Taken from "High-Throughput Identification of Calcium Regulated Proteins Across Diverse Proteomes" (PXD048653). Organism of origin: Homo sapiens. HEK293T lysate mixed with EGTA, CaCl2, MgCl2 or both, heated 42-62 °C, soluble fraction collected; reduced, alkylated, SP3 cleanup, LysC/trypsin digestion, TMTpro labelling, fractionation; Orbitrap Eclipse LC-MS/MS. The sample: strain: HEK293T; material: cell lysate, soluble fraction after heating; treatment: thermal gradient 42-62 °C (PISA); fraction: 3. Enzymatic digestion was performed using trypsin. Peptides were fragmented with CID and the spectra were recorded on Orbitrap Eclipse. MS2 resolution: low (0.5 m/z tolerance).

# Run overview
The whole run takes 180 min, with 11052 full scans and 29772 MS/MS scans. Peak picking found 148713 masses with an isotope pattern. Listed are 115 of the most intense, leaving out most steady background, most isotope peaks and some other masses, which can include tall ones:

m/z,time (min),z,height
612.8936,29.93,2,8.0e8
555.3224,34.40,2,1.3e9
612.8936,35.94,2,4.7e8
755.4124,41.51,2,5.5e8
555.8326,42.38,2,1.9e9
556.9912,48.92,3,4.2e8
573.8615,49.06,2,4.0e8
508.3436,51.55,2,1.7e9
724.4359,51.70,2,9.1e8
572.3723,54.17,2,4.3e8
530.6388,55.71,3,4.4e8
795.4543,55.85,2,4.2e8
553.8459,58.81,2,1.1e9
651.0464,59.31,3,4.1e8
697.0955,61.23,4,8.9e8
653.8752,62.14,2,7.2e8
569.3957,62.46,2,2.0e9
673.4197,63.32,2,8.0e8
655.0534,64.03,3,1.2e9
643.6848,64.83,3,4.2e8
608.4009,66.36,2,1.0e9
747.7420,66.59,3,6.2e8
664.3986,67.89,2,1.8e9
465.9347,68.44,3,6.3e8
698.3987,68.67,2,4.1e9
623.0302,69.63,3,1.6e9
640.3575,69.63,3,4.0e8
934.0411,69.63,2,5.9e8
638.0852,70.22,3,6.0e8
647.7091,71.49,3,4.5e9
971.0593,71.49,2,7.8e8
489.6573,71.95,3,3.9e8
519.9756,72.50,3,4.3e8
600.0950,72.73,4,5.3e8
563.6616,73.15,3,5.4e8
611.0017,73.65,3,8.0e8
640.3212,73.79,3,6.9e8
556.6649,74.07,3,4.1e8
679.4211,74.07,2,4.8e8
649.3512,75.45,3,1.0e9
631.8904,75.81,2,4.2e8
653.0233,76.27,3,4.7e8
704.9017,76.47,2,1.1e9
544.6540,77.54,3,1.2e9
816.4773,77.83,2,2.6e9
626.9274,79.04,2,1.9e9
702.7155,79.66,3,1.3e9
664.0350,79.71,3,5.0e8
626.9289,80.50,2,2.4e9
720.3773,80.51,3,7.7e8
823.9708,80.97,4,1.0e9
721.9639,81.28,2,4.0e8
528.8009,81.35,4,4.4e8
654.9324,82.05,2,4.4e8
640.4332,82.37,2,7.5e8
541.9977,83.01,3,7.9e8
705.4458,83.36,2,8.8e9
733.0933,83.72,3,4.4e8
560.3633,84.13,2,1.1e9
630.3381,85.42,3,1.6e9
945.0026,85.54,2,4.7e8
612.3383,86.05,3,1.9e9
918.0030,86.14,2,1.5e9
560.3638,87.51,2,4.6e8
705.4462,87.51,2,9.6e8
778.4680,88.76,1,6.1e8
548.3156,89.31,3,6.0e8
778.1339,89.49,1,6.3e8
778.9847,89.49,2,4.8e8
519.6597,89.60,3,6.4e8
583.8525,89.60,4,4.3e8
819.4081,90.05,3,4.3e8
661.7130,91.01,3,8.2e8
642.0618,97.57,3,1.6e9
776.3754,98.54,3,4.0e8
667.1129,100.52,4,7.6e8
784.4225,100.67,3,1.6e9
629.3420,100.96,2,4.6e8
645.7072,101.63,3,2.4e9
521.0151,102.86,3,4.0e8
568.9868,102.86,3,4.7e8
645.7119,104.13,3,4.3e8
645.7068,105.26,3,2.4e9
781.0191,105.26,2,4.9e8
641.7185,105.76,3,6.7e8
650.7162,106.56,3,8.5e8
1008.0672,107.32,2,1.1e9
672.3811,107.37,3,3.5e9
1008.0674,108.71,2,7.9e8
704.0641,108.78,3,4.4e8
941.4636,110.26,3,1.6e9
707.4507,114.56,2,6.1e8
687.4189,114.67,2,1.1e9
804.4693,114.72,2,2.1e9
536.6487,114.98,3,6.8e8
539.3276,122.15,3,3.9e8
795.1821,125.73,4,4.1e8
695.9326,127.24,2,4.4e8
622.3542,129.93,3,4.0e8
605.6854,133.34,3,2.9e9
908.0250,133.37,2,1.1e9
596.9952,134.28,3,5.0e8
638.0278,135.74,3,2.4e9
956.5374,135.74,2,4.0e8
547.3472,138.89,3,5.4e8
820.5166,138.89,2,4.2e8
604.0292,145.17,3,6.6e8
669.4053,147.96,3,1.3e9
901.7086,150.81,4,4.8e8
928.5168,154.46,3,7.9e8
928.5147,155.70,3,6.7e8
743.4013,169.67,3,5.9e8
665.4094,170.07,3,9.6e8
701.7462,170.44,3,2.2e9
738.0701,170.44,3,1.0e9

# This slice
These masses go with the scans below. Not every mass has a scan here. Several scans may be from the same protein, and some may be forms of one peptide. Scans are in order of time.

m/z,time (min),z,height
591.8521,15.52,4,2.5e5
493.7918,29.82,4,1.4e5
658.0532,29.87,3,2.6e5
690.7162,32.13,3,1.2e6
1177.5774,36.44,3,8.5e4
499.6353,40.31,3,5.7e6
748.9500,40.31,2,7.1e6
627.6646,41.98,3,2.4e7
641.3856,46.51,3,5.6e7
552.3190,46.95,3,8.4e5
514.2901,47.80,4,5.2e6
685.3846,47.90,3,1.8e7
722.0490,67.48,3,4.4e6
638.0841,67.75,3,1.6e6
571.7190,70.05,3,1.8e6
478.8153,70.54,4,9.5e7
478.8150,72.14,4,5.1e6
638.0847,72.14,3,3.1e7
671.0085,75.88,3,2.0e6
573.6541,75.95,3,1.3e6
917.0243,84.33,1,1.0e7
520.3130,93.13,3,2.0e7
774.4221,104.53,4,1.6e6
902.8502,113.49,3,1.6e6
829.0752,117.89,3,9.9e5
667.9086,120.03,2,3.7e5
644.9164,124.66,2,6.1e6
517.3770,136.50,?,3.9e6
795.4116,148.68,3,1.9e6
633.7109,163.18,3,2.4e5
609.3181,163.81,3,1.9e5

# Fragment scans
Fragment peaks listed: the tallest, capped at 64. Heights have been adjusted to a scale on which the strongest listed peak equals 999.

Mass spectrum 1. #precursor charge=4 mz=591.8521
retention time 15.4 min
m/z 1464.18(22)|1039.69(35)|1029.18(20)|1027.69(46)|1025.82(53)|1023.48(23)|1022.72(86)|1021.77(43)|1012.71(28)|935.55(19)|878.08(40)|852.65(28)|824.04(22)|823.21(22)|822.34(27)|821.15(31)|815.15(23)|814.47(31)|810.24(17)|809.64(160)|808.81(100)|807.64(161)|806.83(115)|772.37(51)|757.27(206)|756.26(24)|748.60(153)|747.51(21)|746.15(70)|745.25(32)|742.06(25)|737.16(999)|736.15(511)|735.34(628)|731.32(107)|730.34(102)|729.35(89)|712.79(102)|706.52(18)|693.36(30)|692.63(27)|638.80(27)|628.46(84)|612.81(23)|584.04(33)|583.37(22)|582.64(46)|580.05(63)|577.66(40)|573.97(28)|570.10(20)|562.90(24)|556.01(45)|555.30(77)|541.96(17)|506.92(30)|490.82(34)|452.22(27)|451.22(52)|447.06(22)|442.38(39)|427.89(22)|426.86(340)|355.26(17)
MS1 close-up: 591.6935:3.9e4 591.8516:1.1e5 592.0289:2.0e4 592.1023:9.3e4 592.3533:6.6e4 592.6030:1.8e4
Likeliest peptide: (+304.21)-K(+304.21)DQEGGEEK(+304.21)K(+304.21) - secure, 99%
Assigned peaks:
b(2)++ 426.86
y(2)++ 442.38
y(1) 451.22
b(3)++ 490.82
y(3)++ 506.92
b(4)++ 555.30
b(5)++ 584.04
y(6)++ 628.46
y(8)++ 757.27
y(9)++ 814.47
b(2) 852.65
y(3) 1012.71

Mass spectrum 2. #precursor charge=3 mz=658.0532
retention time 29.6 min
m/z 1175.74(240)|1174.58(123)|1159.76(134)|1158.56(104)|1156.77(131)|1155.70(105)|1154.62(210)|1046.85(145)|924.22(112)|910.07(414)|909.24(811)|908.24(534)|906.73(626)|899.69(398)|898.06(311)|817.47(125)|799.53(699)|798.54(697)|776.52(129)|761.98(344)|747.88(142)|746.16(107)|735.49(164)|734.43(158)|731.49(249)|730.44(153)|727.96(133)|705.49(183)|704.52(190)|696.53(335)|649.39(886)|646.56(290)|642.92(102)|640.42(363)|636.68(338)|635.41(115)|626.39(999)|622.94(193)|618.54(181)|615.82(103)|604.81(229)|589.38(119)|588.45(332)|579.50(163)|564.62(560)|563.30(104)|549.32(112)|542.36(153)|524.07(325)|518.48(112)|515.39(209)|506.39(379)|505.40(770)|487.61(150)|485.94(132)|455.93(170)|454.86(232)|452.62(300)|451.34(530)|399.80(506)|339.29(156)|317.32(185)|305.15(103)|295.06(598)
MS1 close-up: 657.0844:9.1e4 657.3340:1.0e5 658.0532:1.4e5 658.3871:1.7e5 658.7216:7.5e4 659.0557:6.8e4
Likeliest peptide: (+304.21)-TVPQSQTQPLHK(+304.21) - secure, 99%
Assigned peaks:
y(4)++ 399.80
y(1) 451.34
b(2) 505.40
b(7)++ 524.07
y(2) 588.45
y(2) isotope 589.38
b(9)++ 636.68
b(4) 730.44
y(10)++ 734.43
y(4) 798.54
b(5)-H2O 799.53
b(5) 817.47
b(8) 1174.58

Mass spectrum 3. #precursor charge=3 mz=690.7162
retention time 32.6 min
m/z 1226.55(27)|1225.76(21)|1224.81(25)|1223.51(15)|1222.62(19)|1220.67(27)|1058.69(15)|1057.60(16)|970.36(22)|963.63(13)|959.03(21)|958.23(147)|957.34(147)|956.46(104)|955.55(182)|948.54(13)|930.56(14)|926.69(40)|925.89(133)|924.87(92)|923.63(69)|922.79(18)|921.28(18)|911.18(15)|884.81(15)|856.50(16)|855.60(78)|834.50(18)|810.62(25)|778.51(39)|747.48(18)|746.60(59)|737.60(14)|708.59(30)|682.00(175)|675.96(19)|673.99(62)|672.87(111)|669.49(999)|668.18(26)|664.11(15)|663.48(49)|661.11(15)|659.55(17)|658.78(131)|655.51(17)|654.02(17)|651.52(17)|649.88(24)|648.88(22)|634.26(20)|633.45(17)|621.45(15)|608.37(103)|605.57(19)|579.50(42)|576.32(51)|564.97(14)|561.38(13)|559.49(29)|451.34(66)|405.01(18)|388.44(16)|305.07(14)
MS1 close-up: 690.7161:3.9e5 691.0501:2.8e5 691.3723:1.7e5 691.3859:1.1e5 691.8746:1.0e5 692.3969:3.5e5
Likeliest peptide: (+304.21)-K(+304.21)M(+15.99)ESDFEQK(+304.21) - secure, 99%
Assigned peaks:
y(1) 451.34
y(2) 579.50
b(5)++ 608.37
y(8)-H2O++ or y(8)-NH3++ 658.78
b(6)-H2O++ 672.87
b(6)++ 682.00
y(3) 708.59
b(7)++ 746.60
b(8)++ 810.62
y(4) 855.60
y(4) isotope 856.50

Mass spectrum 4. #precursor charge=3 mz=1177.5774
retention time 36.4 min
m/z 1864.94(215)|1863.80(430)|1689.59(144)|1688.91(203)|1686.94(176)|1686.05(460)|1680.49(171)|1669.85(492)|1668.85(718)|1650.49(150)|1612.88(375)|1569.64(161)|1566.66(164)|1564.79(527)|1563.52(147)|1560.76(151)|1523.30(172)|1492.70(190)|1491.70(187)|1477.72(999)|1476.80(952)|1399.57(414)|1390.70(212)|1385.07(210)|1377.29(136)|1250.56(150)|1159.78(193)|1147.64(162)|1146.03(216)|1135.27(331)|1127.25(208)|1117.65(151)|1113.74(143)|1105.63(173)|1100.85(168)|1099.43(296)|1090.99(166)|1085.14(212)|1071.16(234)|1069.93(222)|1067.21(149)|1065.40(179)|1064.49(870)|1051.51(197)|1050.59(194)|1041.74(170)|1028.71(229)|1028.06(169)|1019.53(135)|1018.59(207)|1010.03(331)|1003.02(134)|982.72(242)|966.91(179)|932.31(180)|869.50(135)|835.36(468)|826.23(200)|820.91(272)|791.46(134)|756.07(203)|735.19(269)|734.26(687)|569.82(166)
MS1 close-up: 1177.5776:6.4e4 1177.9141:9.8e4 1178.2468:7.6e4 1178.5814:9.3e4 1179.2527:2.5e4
Likeliest peptide: (+304.21)-EDK(+304.21)SPSEESAPTTSPESVSGSVPSSGSSGR - probable, 90%
Assigned peaks:
y(8) 734.26
y(8) isotope 735.19
b(8)++ 756.07
b(10)++ 835.36
y(20)++ 932.31
b(14)++ 1028.06
b(4)-H2O 1050.59
b(4)-NH3 1051.51
y(12) 1064.49
y(12) isotope 1065.40
b(5)-H2O 1147.64
y(14) 1250.56
b(22)++ 1399.57
y(16) 1476.80
y(16) isotope 1477.72
y(28)++ or b(24)++ 1491.70
b(8)-H2O 1492.70
b(26)++ or y(17) 1563.52
b(28)++ 1650.49
b(10) 1668.85
b(10) isotope 1669.85

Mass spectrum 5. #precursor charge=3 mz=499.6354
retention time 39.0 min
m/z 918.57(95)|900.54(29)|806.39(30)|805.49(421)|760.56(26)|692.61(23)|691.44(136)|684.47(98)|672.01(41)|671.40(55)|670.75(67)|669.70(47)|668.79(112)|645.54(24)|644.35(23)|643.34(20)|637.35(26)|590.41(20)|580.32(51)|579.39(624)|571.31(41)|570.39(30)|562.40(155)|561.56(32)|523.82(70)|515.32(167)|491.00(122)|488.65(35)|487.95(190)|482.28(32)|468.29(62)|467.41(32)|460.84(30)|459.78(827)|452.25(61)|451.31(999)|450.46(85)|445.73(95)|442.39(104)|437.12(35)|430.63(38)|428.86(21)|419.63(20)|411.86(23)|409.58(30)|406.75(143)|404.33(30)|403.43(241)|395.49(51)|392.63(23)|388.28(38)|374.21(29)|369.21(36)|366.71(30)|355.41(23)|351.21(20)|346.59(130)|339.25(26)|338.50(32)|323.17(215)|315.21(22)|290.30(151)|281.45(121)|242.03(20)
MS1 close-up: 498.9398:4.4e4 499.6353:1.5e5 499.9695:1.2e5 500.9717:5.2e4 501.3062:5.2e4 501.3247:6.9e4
Likeliest peptide: (+304.21)-VSAENLQK(+304.21) - secure, 99%
Assigned peaks:
y(2)++ 290.30
b(4)++ or y(3)++ 346.59
b(5)++ 403.43
y(1) 451.31
y(1) isotope 452.25
b(6)++ 459.78
y(5)++ 468.29
b(7)++ 523.82
b(3) 562.40
y(2) 579.39
y(2) isotope 580.32
b(4) 691.44
b(5) 805.49
b(5) isotope 806.39
b(6)-H2O 900.54
b(6) 918.57

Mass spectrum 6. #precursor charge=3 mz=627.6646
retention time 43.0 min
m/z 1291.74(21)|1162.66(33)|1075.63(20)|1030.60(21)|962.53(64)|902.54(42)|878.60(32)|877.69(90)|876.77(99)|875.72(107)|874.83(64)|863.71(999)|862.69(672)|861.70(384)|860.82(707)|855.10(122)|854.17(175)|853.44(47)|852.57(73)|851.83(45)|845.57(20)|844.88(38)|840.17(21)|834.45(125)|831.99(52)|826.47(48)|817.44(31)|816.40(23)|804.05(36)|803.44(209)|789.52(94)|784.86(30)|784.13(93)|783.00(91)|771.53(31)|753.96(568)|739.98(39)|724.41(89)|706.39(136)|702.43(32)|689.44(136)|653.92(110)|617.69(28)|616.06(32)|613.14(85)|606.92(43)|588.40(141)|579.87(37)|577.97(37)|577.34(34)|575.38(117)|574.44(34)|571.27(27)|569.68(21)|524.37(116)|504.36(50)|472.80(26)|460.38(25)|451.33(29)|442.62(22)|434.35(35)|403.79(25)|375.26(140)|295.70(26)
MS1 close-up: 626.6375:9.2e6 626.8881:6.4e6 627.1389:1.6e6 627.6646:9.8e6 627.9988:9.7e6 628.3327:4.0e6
Likeliest peptide: (+304.21)-ERESLQQMAEVTR - secure, 99%
Assigned peaks:
b(2)++ 295.70
y(3) 375.26
b(4)++ 403.79
b(1) 434.35
b(5)++ 460.38
y(4) 504.36
b(6)++ 524.37
y(5) 575.38
b(7)++ 588.40
b(8)++ 653.92
b(9)++ 689.44
b(3)-NH3 702.43
y(6) 706.39
y(12)++ 724.41
b(10)++ 753.96
b(4)-NH3 789.52
b(11)++ 803.44
y(7) 834.45
b(12)++ 854.17
b(5)-NH3 902.54
y(8) 962.53
y(9) 1075.63
y(10) 1162.66
y(11) 1291.74

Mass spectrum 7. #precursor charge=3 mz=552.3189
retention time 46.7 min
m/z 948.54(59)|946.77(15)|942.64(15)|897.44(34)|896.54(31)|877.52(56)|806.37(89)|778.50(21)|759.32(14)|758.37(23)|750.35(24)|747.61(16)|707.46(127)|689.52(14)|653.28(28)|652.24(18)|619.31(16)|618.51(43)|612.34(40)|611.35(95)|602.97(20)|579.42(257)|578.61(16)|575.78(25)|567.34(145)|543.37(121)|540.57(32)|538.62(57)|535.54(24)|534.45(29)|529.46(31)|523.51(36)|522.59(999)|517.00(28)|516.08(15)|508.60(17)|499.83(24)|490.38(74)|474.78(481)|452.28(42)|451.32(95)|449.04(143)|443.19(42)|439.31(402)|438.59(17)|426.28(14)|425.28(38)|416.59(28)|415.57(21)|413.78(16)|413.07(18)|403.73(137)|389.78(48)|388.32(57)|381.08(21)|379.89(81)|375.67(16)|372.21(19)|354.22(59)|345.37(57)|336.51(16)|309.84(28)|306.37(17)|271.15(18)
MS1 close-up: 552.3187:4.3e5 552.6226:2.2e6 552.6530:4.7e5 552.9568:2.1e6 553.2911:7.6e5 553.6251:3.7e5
Likeliest peptide: (+304.21)-M(+15.99)ASPVAAQAGK(+304.21) - secure, 99%
Assigned peaks:
y(5)++ 389.78
b(5)++ 403.73
y(6)++ 425.28
b(6)++ 439.31
y(1) 451.32
y(7)++ or b(7)++ 474.78
y(2)-H2O 490.38
y(3) 579.42
y(4) 707.46
y(5) 778.50
b(5) 806.37
b(6) 877.52

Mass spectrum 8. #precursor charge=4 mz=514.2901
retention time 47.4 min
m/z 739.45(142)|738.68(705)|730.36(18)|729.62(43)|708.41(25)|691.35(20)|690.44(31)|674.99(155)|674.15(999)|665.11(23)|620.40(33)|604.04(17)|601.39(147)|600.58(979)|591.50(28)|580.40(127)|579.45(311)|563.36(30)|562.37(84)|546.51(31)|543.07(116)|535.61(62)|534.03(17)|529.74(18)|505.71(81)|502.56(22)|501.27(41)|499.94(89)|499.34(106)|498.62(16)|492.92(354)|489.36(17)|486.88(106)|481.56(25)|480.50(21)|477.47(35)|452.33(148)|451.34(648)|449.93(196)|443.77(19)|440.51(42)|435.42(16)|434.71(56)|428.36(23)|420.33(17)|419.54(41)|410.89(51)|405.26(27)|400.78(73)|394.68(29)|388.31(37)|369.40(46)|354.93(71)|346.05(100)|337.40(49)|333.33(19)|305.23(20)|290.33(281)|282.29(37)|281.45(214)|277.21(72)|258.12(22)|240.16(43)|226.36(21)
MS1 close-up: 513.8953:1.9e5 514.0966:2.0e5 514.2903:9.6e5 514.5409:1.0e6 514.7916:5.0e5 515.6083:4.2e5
Relative to scan 3, the neutral mass is about 16.00 Da lighter. Shared peaks include scan 3's y(1), y(2) and y(3). Shifted by that mass, divided by the ion's charge: that scan's b(5)++ to 600.58, b(6)++ to 674.15, b(7)++ to 738.68.
Likeliest peptide: (+304.21)-K(+304.21)MESDFEQK(+304.21) - secure, 99%
Assigned peaks:
y(2)++ 290.33
y(4)++ 428.36
y(1) 451.34
y(1) isotope 452.33
b(3)++ 499.34
b(4)++ 543.07
y(2)-NH3 562.37
y(2)-NH3 isotope 563.36
y(2) 579.45
y(2) isotope 580.40
b(5)++ 600.58
b(6)++ 674.15
y(3)-H2O 690.44
y(3) 708.41
b(7)++ 738.68

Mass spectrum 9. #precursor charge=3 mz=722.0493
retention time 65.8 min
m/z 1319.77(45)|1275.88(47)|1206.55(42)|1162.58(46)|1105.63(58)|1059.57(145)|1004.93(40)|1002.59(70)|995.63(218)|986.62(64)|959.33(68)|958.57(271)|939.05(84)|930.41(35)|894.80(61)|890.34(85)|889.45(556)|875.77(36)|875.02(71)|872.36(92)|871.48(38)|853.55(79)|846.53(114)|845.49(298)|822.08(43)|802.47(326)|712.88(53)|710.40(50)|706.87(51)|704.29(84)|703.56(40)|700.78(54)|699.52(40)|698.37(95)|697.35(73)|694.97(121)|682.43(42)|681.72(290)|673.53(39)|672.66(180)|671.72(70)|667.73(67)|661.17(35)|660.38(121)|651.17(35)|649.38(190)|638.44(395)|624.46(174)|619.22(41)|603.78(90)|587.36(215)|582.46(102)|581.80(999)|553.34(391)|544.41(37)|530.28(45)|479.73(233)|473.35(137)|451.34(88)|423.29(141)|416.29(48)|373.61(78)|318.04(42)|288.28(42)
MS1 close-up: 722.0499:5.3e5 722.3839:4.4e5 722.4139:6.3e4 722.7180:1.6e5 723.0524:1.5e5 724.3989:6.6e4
Likeliest peptide: (+304.21)-TENPVIM(+15.99)GLSSQNGQLR - secure, 99%
Assigned peaks:
y(2) 288.28
y(3) 416.29
b(5)++ 423.29
y(4) 473.35
y(10)++ 530.28
b(7)++ 553.34
b(8)++ 581.80
y(5) 587.36
y(11)++ 603.78
b(9)++ 638.44
b(3) 649.38
y(12)++ 660.38
b(10)++ 681.72
y(6)-H2O 697.35
y(6)-NH3 698.37
y(6)-NH3 isotope 699.52
y(7) 802.47
b(5) 845.49
b(14)++ 875.02
y(8) 889.45
y(8) isotope 890.34
b(15)++ 939.05
b(6) 958.57
b(16)-H2O++ 986.62
b(16)++ 995.63
y(9) 1002.59
y(10) 1059.57
b(7) 1105.63
b(8) 1162.58
y(11) 1206.55
y(12) 1319.77

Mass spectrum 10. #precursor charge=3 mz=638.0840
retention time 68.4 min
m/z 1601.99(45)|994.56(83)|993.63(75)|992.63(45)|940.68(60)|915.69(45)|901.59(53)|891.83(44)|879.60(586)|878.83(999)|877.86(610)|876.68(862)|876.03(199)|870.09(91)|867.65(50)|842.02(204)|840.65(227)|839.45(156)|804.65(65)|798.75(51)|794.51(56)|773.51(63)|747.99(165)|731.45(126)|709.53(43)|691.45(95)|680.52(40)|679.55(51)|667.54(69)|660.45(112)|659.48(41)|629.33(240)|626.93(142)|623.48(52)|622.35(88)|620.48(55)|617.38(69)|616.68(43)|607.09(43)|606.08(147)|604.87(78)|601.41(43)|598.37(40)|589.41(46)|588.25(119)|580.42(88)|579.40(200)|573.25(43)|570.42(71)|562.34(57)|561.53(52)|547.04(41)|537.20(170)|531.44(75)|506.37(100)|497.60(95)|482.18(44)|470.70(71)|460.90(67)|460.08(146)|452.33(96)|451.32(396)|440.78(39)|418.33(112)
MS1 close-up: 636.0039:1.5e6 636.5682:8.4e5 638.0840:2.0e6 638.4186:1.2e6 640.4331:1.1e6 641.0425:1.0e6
Likeliest peptide: (+304.21)-LIELQAGK(+304.21)K(+304.21) - secure, 99%
Assigned peaks:
b(1) 418.33
y(1) 451.32
y(1) isotope 452.33
y(4)++ or b(7)-H2O++ 506.37
b(2) 531.44
y(5)++ 570.42
y(6)++ 626.93
b(3) 660.45
y(7)++ 691.45
b(8)++ 731.45
y(8)++ 747.99
b(4) 773.51
b(5) 901.59
y(3) 940.68

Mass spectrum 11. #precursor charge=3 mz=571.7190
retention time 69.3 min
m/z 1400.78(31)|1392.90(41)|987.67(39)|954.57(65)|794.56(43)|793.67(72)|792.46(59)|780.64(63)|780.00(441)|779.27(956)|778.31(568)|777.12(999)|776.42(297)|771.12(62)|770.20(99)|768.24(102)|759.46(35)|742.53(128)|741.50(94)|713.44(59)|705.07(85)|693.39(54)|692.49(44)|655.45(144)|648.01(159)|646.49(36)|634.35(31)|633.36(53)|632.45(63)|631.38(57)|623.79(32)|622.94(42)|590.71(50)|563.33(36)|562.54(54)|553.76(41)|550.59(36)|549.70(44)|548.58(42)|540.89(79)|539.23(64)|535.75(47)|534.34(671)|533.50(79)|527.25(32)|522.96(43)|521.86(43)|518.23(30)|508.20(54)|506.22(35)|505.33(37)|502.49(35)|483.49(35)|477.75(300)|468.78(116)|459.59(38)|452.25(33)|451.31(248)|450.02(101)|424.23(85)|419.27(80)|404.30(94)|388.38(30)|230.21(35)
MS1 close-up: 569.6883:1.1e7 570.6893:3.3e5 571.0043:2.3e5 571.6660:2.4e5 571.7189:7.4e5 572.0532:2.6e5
Likeliest peptide: (+304.21)-VELLAK(+304.21)K(+304.21) - probable, 95%
Assigned peaks:
b(1) 404.30
y(1) 451.31
y(1) isotope 452.25
y(3)++ 477.75
a(2) 505.33
b(2) 533.50
y(4)++ 534.34
b(3) 646.49
y(6)++ 655.45
b(4)-H2O 741.50
b(4) 759.46
y(3) 954.57

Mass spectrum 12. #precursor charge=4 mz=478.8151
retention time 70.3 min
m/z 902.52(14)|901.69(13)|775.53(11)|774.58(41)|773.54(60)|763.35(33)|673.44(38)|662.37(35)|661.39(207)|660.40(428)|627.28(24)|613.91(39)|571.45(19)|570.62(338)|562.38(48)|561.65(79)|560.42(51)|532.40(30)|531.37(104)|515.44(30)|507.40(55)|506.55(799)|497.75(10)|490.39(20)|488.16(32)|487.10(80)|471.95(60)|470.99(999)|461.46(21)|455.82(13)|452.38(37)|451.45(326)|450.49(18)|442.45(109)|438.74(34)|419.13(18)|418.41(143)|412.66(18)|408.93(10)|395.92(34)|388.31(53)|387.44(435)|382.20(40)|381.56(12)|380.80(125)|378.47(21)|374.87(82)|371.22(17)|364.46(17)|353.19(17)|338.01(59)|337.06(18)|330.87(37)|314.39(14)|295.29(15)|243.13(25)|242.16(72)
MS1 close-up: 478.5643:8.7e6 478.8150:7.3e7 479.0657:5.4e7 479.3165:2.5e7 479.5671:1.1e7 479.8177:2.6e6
The same neutral mass as scan 10, in a different charge state, but 2 min later. Recurring here: that scan's b(1), b(2), b(3), b(4) and y(5)++.
Likeliest peptide: (+304.21)-LIELQAGK(+304.21)K(+304.21) - secure, 99%
Assigned peaks:
y(5)+++ 380.80
b(4)++ 387.44
b(1) 418.41
y(2)++ or b(5)-H2O++ 442.45
b(5)++ or y(1) 451.45
y(3)++ 470.99
y(4)++ 506.55
b(7)++ 515.44
b(2) 531.37
b(2) isotope 532.40
y(5)++ 570.62
b(3) 660.40
b(3) isotope 661.39
b(4) 773.54

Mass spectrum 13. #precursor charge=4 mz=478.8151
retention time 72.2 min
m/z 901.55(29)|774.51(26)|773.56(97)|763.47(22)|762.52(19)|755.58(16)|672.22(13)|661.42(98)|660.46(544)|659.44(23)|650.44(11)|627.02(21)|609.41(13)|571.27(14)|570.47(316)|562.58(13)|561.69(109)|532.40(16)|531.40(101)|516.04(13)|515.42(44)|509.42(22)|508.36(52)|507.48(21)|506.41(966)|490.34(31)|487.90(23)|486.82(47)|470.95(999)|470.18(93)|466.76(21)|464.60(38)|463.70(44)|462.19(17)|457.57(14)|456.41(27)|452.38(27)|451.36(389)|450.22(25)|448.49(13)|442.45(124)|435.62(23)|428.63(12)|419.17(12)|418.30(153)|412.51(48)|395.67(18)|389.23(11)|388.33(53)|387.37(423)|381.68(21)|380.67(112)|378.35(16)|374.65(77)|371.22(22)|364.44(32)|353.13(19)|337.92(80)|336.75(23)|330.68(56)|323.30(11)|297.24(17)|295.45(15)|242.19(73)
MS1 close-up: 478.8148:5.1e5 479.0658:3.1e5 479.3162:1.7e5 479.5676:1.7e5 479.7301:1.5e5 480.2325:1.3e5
The same precursor as scan 12, but 2 min later. The peaks in common include scan 12's b(3), b(4), b(4)++, b(7)++, y(3)++, y(4)++, y(5)++ and y(5)+++.
Likeliest peptide: (+304.21)-LIELQAGK(+304.21)K(+304.21) - secure, 99%
Assigned peaks:
y(5)+++ 380.67
b(4)++ 387.37
b(1) 418.30
b(1) isotope 419.17
y(2)++ or b(5)-H2O++ 442.45
y(1) 451.36
y(1) isotope 452.38
y(3)++ 470.95
b(6)++ 486.82
y(4)++ 506.41
b(7)++ 515.42
b(2) 531.40
b(2) isotope 532.40
y(5)++ 570.47
y(6)++ 627.02
b(3) 660.46
b(3) isotope 661.42
b(4) 773.56
b(4) isotope 774.51
b(5) 901.55

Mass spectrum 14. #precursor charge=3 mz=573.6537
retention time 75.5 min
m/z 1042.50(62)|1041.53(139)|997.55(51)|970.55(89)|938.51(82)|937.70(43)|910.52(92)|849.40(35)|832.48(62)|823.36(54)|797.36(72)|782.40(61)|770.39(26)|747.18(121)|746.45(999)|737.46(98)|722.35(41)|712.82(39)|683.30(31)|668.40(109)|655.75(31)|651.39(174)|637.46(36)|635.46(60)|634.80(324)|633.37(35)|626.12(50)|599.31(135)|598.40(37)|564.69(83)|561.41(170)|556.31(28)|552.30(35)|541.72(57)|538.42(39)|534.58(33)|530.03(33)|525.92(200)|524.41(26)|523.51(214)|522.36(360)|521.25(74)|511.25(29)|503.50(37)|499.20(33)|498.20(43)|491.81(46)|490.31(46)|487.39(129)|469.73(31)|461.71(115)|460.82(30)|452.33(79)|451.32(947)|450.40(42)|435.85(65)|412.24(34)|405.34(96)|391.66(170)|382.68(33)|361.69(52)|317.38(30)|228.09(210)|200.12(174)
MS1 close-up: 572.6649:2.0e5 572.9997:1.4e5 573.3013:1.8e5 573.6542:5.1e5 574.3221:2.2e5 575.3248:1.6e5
Likeliest peptide: NIPETLELSAEAK(+304.21) - secure, 99%
Assigned peaks:
a(2) 200.12
b(2) 228.09
y(4)++ 361.69
y(5)++ 405.34
y(1) 451.32
y(1) isotope 452.33
y(6)++ 461.71
y(2) 522.36
b(10)-H2O++ 525.92
b(11)++ 599.31
b(12)++ 634.80
y(3) 651.39
b(6) 668.40
y(4) 722.35
y(11)-H2O++ 737.46
y(11)++ 746.45
b(7) 797.36
b(8) 910.52
b(9) 997.55

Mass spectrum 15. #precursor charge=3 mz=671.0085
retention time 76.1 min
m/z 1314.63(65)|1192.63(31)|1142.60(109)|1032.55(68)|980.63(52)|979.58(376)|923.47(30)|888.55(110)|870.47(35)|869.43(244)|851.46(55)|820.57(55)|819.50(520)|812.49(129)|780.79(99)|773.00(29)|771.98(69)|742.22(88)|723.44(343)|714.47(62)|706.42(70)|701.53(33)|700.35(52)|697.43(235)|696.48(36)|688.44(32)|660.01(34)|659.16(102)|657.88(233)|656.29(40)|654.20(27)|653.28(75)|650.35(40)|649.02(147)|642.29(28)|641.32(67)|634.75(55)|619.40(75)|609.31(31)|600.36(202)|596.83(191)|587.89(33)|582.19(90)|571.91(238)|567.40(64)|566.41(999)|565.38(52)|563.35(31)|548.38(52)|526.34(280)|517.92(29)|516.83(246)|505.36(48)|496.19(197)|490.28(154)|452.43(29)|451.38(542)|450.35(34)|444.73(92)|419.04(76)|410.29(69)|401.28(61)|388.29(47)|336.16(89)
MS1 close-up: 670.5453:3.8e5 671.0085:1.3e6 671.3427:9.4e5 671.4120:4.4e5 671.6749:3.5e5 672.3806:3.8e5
Likeliest peptide: (+304.21)-SLNSLC(+57.02)YGDMDK(+304.21) - secure, 99%
Assigned peaks:
y(1) 451.38
y(1) isotope 452.43
b(6)++ 490.28
b(2) 505.36
y(6)++ 516.83
y(2)-H2O 548.38
y(2) 566.41
y(2) isotope 567.40
b(7)++ 571.91
y(7)++ 596.83
b(8)++ 600.36
b(3) 619.40
b(9)-H2O++ 649.02
y(8)++ 653.28
b(9)++ 657.88
y(3) 697.43
b(4) 706.42
b(10)-H2O++ 714.47
b(10)++ 723.44
b(11)-H2O++ 771.98
b(11)++ 780.79
y(4) 812.49
b(5) 819.50
b(5) isotope 820.57
y(5)-H2O 851.46
y(5) 869.43
y(5) isotope 870.47
b(6) 979.58
b(6) isotope 980.63
y(6) 1032.55
b(7) 1142.60
y(7) 1192.63
b(9) 1314.63

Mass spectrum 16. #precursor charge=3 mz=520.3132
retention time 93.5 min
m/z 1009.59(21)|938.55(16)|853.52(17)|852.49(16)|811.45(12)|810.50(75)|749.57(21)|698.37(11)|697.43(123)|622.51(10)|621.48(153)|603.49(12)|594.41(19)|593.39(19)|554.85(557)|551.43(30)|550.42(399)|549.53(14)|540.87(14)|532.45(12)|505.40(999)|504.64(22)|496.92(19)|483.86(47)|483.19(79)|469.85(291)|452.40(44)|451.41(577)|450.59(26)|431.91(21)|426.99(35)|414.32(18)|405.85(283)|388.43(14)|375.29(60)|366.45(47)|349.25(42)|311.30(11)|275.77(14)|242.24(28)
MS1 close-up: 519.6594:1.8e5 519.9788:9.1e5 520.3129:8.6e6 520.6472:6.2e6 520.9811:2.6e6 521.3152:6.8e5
Likeliest peptide: (+304.21)-NMFLQAVK(+304.21) - secure, 99%
Assigned peaks:
b(3)++ 349.25
y(4)-H2O++ 366.45
y(4)++ 375.29
b(4)++ 405.85
y(5)++ 431.91
y(1) 451.41
y(1) isotope 452.40
b(5)++ 469.85
y(6)++ or b(6)++ 505.40
y(2) 550.42
y(2) isotope 551.43
b(7)++ 554.85
y(3) 621.48
y(3) isotope 622.51
b(3) 697.43
b(3) isotope 698.37
y(4) 749.57
b(4) 810.50
b(4) isotope 811.45
b(5) 938.55

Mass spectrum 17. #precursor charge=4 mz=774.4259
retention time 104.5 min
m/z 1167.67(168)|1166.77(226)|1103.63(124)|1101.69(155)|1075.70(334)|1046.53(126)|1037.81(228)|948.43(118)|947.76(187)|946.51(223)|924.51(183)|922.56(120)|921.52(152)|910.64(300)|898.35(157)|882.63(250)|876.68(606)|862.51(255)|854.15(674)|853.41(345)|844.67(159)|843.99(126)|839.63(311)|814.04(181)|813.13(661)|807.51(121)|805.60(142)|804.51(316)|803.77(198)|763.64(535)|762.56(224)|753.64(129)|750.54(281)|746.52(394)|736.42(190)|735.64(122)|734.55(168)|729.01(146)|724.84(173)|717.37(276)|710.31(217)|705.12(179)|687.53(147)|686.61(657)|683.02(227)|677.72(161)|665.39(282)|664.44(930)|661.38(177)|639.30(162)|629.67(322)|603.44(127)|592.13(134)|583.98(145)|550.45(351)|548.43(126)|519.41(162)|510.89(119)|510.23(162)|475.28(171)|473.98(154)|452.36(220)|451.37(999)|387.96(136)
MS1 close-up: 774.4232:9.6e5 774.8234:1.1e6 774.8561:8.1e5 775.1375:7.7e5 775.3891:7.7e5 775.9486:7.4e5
Likeliest peptide: (+304.21)-TLSGSSSLEDQNTVNGPVQIVNVK(+304.21) - secure, 99%
Assigned peaks:
y(1) 451.37
y(1) isotope 452.36
b(2) 519.41
y(2) 550.45
y(9)++ 629.67
y(3) 664.44
y(3) isotope 665.39
y(10)++ 686.61
y(4)-NH3 746.52
b(5) 750.54
b(12)-H2O++ 753.64
b(12)++ 762.56
y(4) 763.64
b(13)++ 813.13
b(14)++ 862.51
y(5) 876.68
b(7) 924.51
b(9) 1166.77
b(9) isotope 1167.67

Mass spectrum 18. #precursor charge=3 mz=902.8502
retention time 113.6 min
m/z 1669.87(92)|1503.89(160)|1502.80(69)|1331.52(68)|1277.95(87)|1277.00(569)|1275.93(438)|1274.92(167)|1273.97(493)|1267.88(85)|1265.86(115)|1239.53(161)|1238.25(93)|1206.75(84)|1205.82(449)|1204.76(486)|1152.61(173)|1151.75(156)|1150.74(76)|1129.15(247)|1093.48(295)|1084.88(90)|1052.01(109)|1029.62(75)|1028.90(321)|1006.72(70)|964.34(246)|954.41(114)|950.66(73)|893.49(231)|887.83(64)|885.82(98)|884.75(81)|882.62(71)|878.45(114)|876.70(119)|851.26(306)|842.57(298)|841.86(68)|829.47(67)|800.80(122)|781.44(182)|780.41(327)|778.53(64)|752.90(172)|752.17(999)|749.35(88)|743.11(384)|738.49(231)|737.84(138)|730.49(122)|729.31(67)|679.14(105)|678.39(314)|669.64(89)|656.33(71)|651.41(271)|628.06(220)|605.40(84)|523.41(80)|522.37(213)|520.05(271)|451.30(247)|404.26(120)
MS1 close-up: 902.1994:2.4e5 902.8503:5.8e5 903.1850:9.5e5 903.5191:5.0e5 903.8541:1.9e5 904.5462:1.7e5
Likeliest peptide: (+304.21)-VSK(+304.21)N(+0.98)SETFPTILEEAK(+304.21) - probable, 95%
Assigned peaks:
b(1) 404.26
y(1) 451.30
b(4)++ 520.05
y(2) 522.37
y(2) isotope 523.41
b(6)++ 628.06
y(3) 651.41
b(7)++ 678.39
b(8)-H2O++ 743.11
b(8)++ 752.17
y(4) 780.41
y(4) isotope 781.44
b(9)++ 800.80
b(10)-H2O++ 841.86
b(10)++ 851.26
y(5) 893.49
b(12)++ 964.34
y(6) 1006.72
b(13)++ 1028.90
b(14)++ 1093.48
y(15)++ 1152.61
y(8) 1204.76
y(8) isotope 1205.82
b(8) 1502.80

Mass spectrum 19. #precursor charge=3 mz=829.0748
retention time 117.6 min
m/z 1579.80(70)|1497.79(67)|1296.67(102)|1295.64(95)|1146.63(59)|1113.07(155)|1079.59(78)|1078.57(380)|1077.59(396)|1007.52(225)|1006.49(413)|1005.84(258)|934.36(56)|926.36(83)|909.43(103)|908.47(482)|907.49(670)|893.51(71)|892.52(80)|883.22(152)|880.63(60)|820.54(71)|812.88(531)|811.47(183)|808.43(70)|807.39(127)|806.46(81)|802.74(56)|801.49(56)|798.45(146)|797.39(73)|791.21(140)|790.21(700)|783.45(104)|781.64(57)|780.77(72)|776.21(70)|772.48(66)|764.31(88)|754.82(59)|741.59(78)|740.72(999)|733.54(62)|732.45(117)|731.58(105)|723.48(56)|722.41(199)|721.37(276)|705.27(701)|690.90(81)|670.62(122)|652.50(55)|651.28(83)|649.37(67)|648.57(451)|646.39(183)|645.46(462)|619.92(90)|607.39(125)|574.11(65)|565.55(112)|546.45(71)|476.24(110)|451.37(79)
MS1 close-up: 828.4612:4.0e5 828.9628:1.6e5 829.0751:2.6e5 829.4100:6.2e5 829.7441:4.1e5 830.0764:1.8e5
Likeliest peptide: (+304.21)-QLVSC(+57.02)SSDGGIAVWNMDVSR - secure, 99%
Assigned peaks:
y(4) 476.24
b(2) 546.45
y(5) 607.39
b(9)++ 619.92
b(3) 645.46
b(3) isotope 646.39
b(10)++ 648.57
b(11)++ 705.27
y(6) 721.37
b(12)-H2O++ 731.58
b(4) 732.45
b(4) isotope 733.54
b(12)++ 740.72
b(13)++ 790.21
y(15)++ 797.39
b(14)++ 883.22
b(5) 892.52
y(7) 907.49
y(7) isotope 908.47
b(16)++ 1005.84
y(8) 1006.49
y(8) isotope 1007.52
y(9) 1077.59
b(10) 1295.64

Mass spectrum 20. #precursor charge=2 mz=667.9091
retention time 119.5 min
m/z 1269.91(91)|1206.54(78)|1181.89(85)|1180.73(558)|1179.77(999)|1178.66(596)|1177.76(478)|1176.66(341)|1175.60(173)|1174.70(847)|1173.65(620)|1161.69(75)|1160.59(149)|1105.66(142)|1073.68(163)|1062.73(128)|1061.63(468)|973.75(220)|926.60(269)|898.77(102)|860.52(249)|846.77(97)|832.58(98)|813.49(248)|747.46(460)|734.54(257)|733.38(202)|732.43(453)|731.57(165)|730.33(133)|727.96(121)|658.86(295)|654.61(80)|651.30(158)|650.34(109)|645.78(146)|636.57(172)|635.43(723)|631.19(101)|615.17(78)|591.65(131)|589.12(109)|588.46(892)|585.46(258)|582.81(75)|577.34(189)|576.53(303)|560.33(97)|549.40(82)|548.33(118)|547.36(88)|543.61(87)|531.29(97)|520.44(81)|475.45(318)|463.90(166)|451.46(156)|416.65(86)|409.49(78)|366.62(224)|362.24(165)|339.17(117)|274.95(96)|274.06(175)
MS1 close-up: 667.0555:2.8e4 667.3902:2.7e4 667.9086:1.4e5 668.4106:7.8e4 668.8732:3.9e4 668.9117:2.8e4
Likeliest peptide: (+304.21)-GIIPQLFSR - secure, 99%
Assigned peaks:
b(1) 362.24
y(3) 409.49
b(2) 475.45
b(3) 588.46
y(5) 650.34
precursor-H2O++ 658.86
y(6) 747.46
b(5) 813.49
y(7) 860.52
b(6) 926.60
y(8) 973.75
b(7) 1073.68

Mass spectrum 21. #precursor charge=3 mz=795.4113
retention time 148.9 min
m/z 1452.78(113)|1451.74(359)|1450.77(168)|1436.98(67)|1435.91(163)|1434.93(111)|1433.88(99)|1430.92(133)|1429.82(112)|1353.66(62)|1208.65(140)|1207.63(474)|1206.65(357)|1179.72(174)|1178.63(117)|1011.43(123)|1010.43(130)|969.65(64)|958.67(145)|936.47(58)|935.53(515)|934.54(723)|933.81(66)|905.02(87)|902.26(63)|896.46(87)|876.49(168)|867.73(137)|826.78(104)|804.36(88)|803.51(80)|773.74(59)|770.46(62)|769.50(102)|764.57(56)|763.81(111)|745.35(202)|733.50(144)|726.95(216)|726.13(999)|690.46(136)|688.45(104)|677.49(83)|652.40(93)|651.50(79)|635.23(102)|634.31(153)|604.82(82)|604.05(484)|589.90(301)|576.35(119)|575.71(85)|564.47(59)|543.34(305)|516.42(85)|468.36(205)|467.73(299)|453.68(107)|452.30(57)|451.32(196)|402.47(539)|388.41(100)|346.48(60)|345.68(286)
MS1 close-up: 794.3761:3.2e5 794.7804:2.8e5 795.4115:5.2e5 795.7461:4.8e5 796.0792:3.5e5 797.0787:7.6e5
Likeliest peptide: (+304.21)-THFLMPFPVNYVGEC(+57.02)IR - secure, 99%
Assigned peaks:
b(3)++ 345.68
b(4)++ 402.47
b(5)++ 467.73
b(6)++ 516.42
b(2) 543.34
b(7)++ 589.90
y(10)++ 604.05
y(5) 634.31
y(11)++ 677.49
b(3) 690.46
y(12)++ 726.13
y(6) 733.50
b(10)++ 745.35
b(4) 803.51
b(11)++ 826.78
y(7) 896.46
b(5) 934.54
b(5) isotope 935.53
y(8) 1010.43
b(7) 1178.63
y(10) 1206.65
y(11) 1353.66
y(12) 1450.77

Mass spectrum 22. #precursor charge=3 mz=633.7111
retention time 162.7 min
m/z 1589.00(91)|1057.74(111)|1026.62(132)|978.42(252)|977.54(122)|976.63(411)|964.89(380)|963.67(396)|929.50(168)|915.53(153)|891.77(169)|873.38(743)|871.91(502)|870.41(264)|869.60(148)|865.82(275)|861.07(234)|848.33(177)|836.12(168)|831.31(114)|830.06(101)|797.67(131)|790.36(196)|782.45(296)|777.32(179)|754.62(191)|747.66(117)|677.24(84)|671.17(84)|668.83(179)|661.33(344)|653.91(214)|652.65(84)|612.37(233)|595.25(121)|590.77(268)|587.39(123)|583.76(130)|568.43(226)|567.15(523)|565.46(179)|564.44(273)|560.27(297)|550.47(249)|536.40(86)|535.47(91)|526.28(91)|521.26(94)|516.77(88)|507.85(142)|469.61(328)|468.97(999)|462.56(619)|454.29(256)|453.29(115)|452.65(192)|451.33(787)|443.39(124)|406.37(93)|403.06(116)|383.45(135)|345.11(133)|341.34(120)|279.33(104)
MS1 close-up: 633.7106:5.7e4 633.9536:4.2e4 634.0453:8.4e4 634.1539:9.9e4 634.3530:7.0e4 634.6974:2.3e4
Likeliest peptide: none found

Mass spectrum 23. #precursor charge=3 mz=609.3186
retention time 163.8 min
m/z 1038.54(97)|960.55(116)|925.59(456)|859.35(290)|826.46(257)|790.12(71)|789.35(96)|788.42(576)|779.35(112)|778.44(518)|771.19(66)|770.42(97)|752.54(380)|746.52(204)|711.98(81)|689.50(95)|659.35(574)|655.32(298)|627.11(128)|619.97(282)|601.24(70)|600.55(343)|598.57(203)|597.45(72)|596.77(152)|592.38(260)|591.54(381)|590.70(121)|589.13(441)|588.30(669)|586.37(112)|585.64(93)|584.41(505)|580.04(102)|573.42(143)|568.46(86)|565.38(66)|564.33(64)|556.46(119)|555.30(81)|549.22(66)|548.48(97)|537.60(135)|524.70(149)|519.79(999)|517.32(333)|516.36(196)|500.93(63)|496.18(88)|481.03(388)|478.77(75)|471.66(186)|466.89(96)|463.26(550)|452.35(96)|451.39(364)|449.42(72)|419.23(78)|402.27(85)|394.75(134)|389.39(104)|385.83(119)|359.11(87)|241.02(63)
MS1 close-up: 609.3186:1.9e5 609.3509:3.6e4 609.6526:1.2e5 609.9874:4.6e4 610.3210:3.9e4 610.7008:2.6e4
Likeliest peptide: (+304.21)-EWSAFLEAADNLR - secure, 99%
Assigned peaks:
y(7)-H2O++ 385.83
y(7)++ 394.75
y(3) 402.27
y(8)++ 451.39
y(4) 517.32
b(6)++ 519.79
y(9)++ 524.70
b(7)++ 584.41
y(5) 588.30
b(8)++ 619.97
b(9)++ 655.32
y(6) 659.35
b(4) 778.44
b(4) isotope 779.35
y(7) 788.42
y(7) isotope 789.35
b(12)++ 826.46
b(5) 925.59
b(6) 1038.54

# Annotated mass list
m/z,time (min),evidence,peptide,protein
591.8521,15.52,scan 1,(+304.21)-K(+304.21)DQEGGEEK(+304.21)K(+304.21),DIAPH1
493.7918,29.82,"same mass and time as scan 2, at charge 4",(+304.21)-TVPQSQTQPLHK(+304.21),RBM33
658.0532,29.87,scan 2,(+304.21)-TVPQSQTQPLHK(+304.21),RBM33
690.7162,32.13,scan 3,(+304.21)-K(+304.21)M(+15.99)ESDFEQK(+304.21),DIAPH1
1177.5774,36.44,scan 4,(+304.21)-EDK(+304.21)SPSEESAPTTSPESVSGSVPSSGSSGR,RAD23A
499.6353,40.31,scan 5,(+304.21)-VSAENLQK(+304.21),DIAPH1
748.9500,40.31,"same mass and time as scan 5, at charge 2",(+304.21)-VSAENLQK(+304.21),DIAPH1
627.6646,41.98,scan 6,(+304.21)-ERESLQQMAEVTR,PRKCSH
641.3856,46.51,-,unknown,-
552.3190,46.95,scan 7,(+304.21)-M(+15.99)ASPVAAQAGK(+304.21),SUCLG2
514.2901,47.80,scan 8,(+304.21)-K(+304.21)MESDFEQK(+304.21),DIAPH1
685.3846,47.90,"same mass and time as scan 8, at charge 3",(+304.21)-K(+304.21)MESDFEQK(+304.21),DIAPH1
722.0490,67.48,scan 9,(+304.21)-TENPVIM(+15.99)GLSSQNGQLR,DDX6
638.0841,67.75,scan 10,(+304.21)-LIELQAGK(+304.21)K(+304.21),PRKCSH
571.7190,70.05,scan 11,(+304.21)-VELLAK(+304.21)K(+304.21),DDX6
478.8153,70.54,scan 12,(+304.21)-LIELQAGK(+304.21)K(+304.21),PRKCSH
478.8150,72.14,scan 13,(+304.21)-LIELQAGK(+304.21)K(+304.21),PRKCSH
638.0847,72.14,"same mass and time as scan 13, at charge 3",(+304.21)-LIELQAGK(+304.21)K(+304.21),PRKCSH
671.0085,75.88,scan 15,(+304.21)-SLNSLC(+57.02)YGDMDK(+304.21),CPNE3
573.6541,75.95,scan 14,NIPETLELSAEAK(+304.21),RBM33
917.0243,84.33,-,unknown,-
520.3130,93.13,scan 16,(+304.21)-NMFLQAVK(+304.21),DIAPH1
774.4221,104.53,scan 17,(+304.21)-TLSGSSSLEDQNTVNGPVQIVNVK(+304.21),SMG1
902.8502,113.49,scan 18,(+304.21)-VSK(+304.21)N(+0.98)SETFPTILEEAK(+304.21),DIAPH1
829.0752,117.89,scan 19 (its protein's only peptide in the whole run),(+304.21)-QLVSC(+57.02)SSDGGIAVWNMDVSR,WDFY1 (rests on one peptide)
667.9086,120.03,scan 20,(+304.21)-GIIPQLFSR,SMG1
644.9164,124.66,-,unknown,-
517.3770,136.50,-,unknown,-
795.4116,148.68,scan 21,(+304.21)-THFLMPFPVNYVGEC(+57.02)IR,PITRM1
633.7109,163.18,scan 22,unknown,-
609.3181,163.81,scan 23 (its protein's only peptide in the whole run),(+304.21)-EWSAFLEAADNLR,TRMT112 (rests on one peptide)

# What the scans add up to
- Scans 1, 3, 5, 8, 16 and 18: 5 peptides of Protein diaphanous homolog 1 (DIAPH1, O60610). These scans cover residues 504-512, 830-839, 1050-1057, 1143-1150 and 1250-1265 of its 1272 residues.
- Scans 2 and 14: 2 peptides of RNA-binding protein 33 (RBM33, Q96EV2). These scans cover residues 241-253 and 918-929 of its 1170 residues.
- Scans 6, 10, 12 and 13: 2 peptides of Glucosidase 2 subunit beta (PRKCSH, P14314). These scans cover residues 123-135 and 159-167 of its 528 residues.
- Scans 9 and 11: 2 peptides of Probable ATP-dependent RNA helicase DDX6 (DDX6, P26196). These scans cover residues 6-22 and 347-353 of its 483 residues.
- Scans 17 and 20: 2 peptides of Serine/threonine-protein kinase SMG1 (SMG1, Q96Q15). These scans cover residues 1821-1829 and 3042-3065 of its 3661 residues.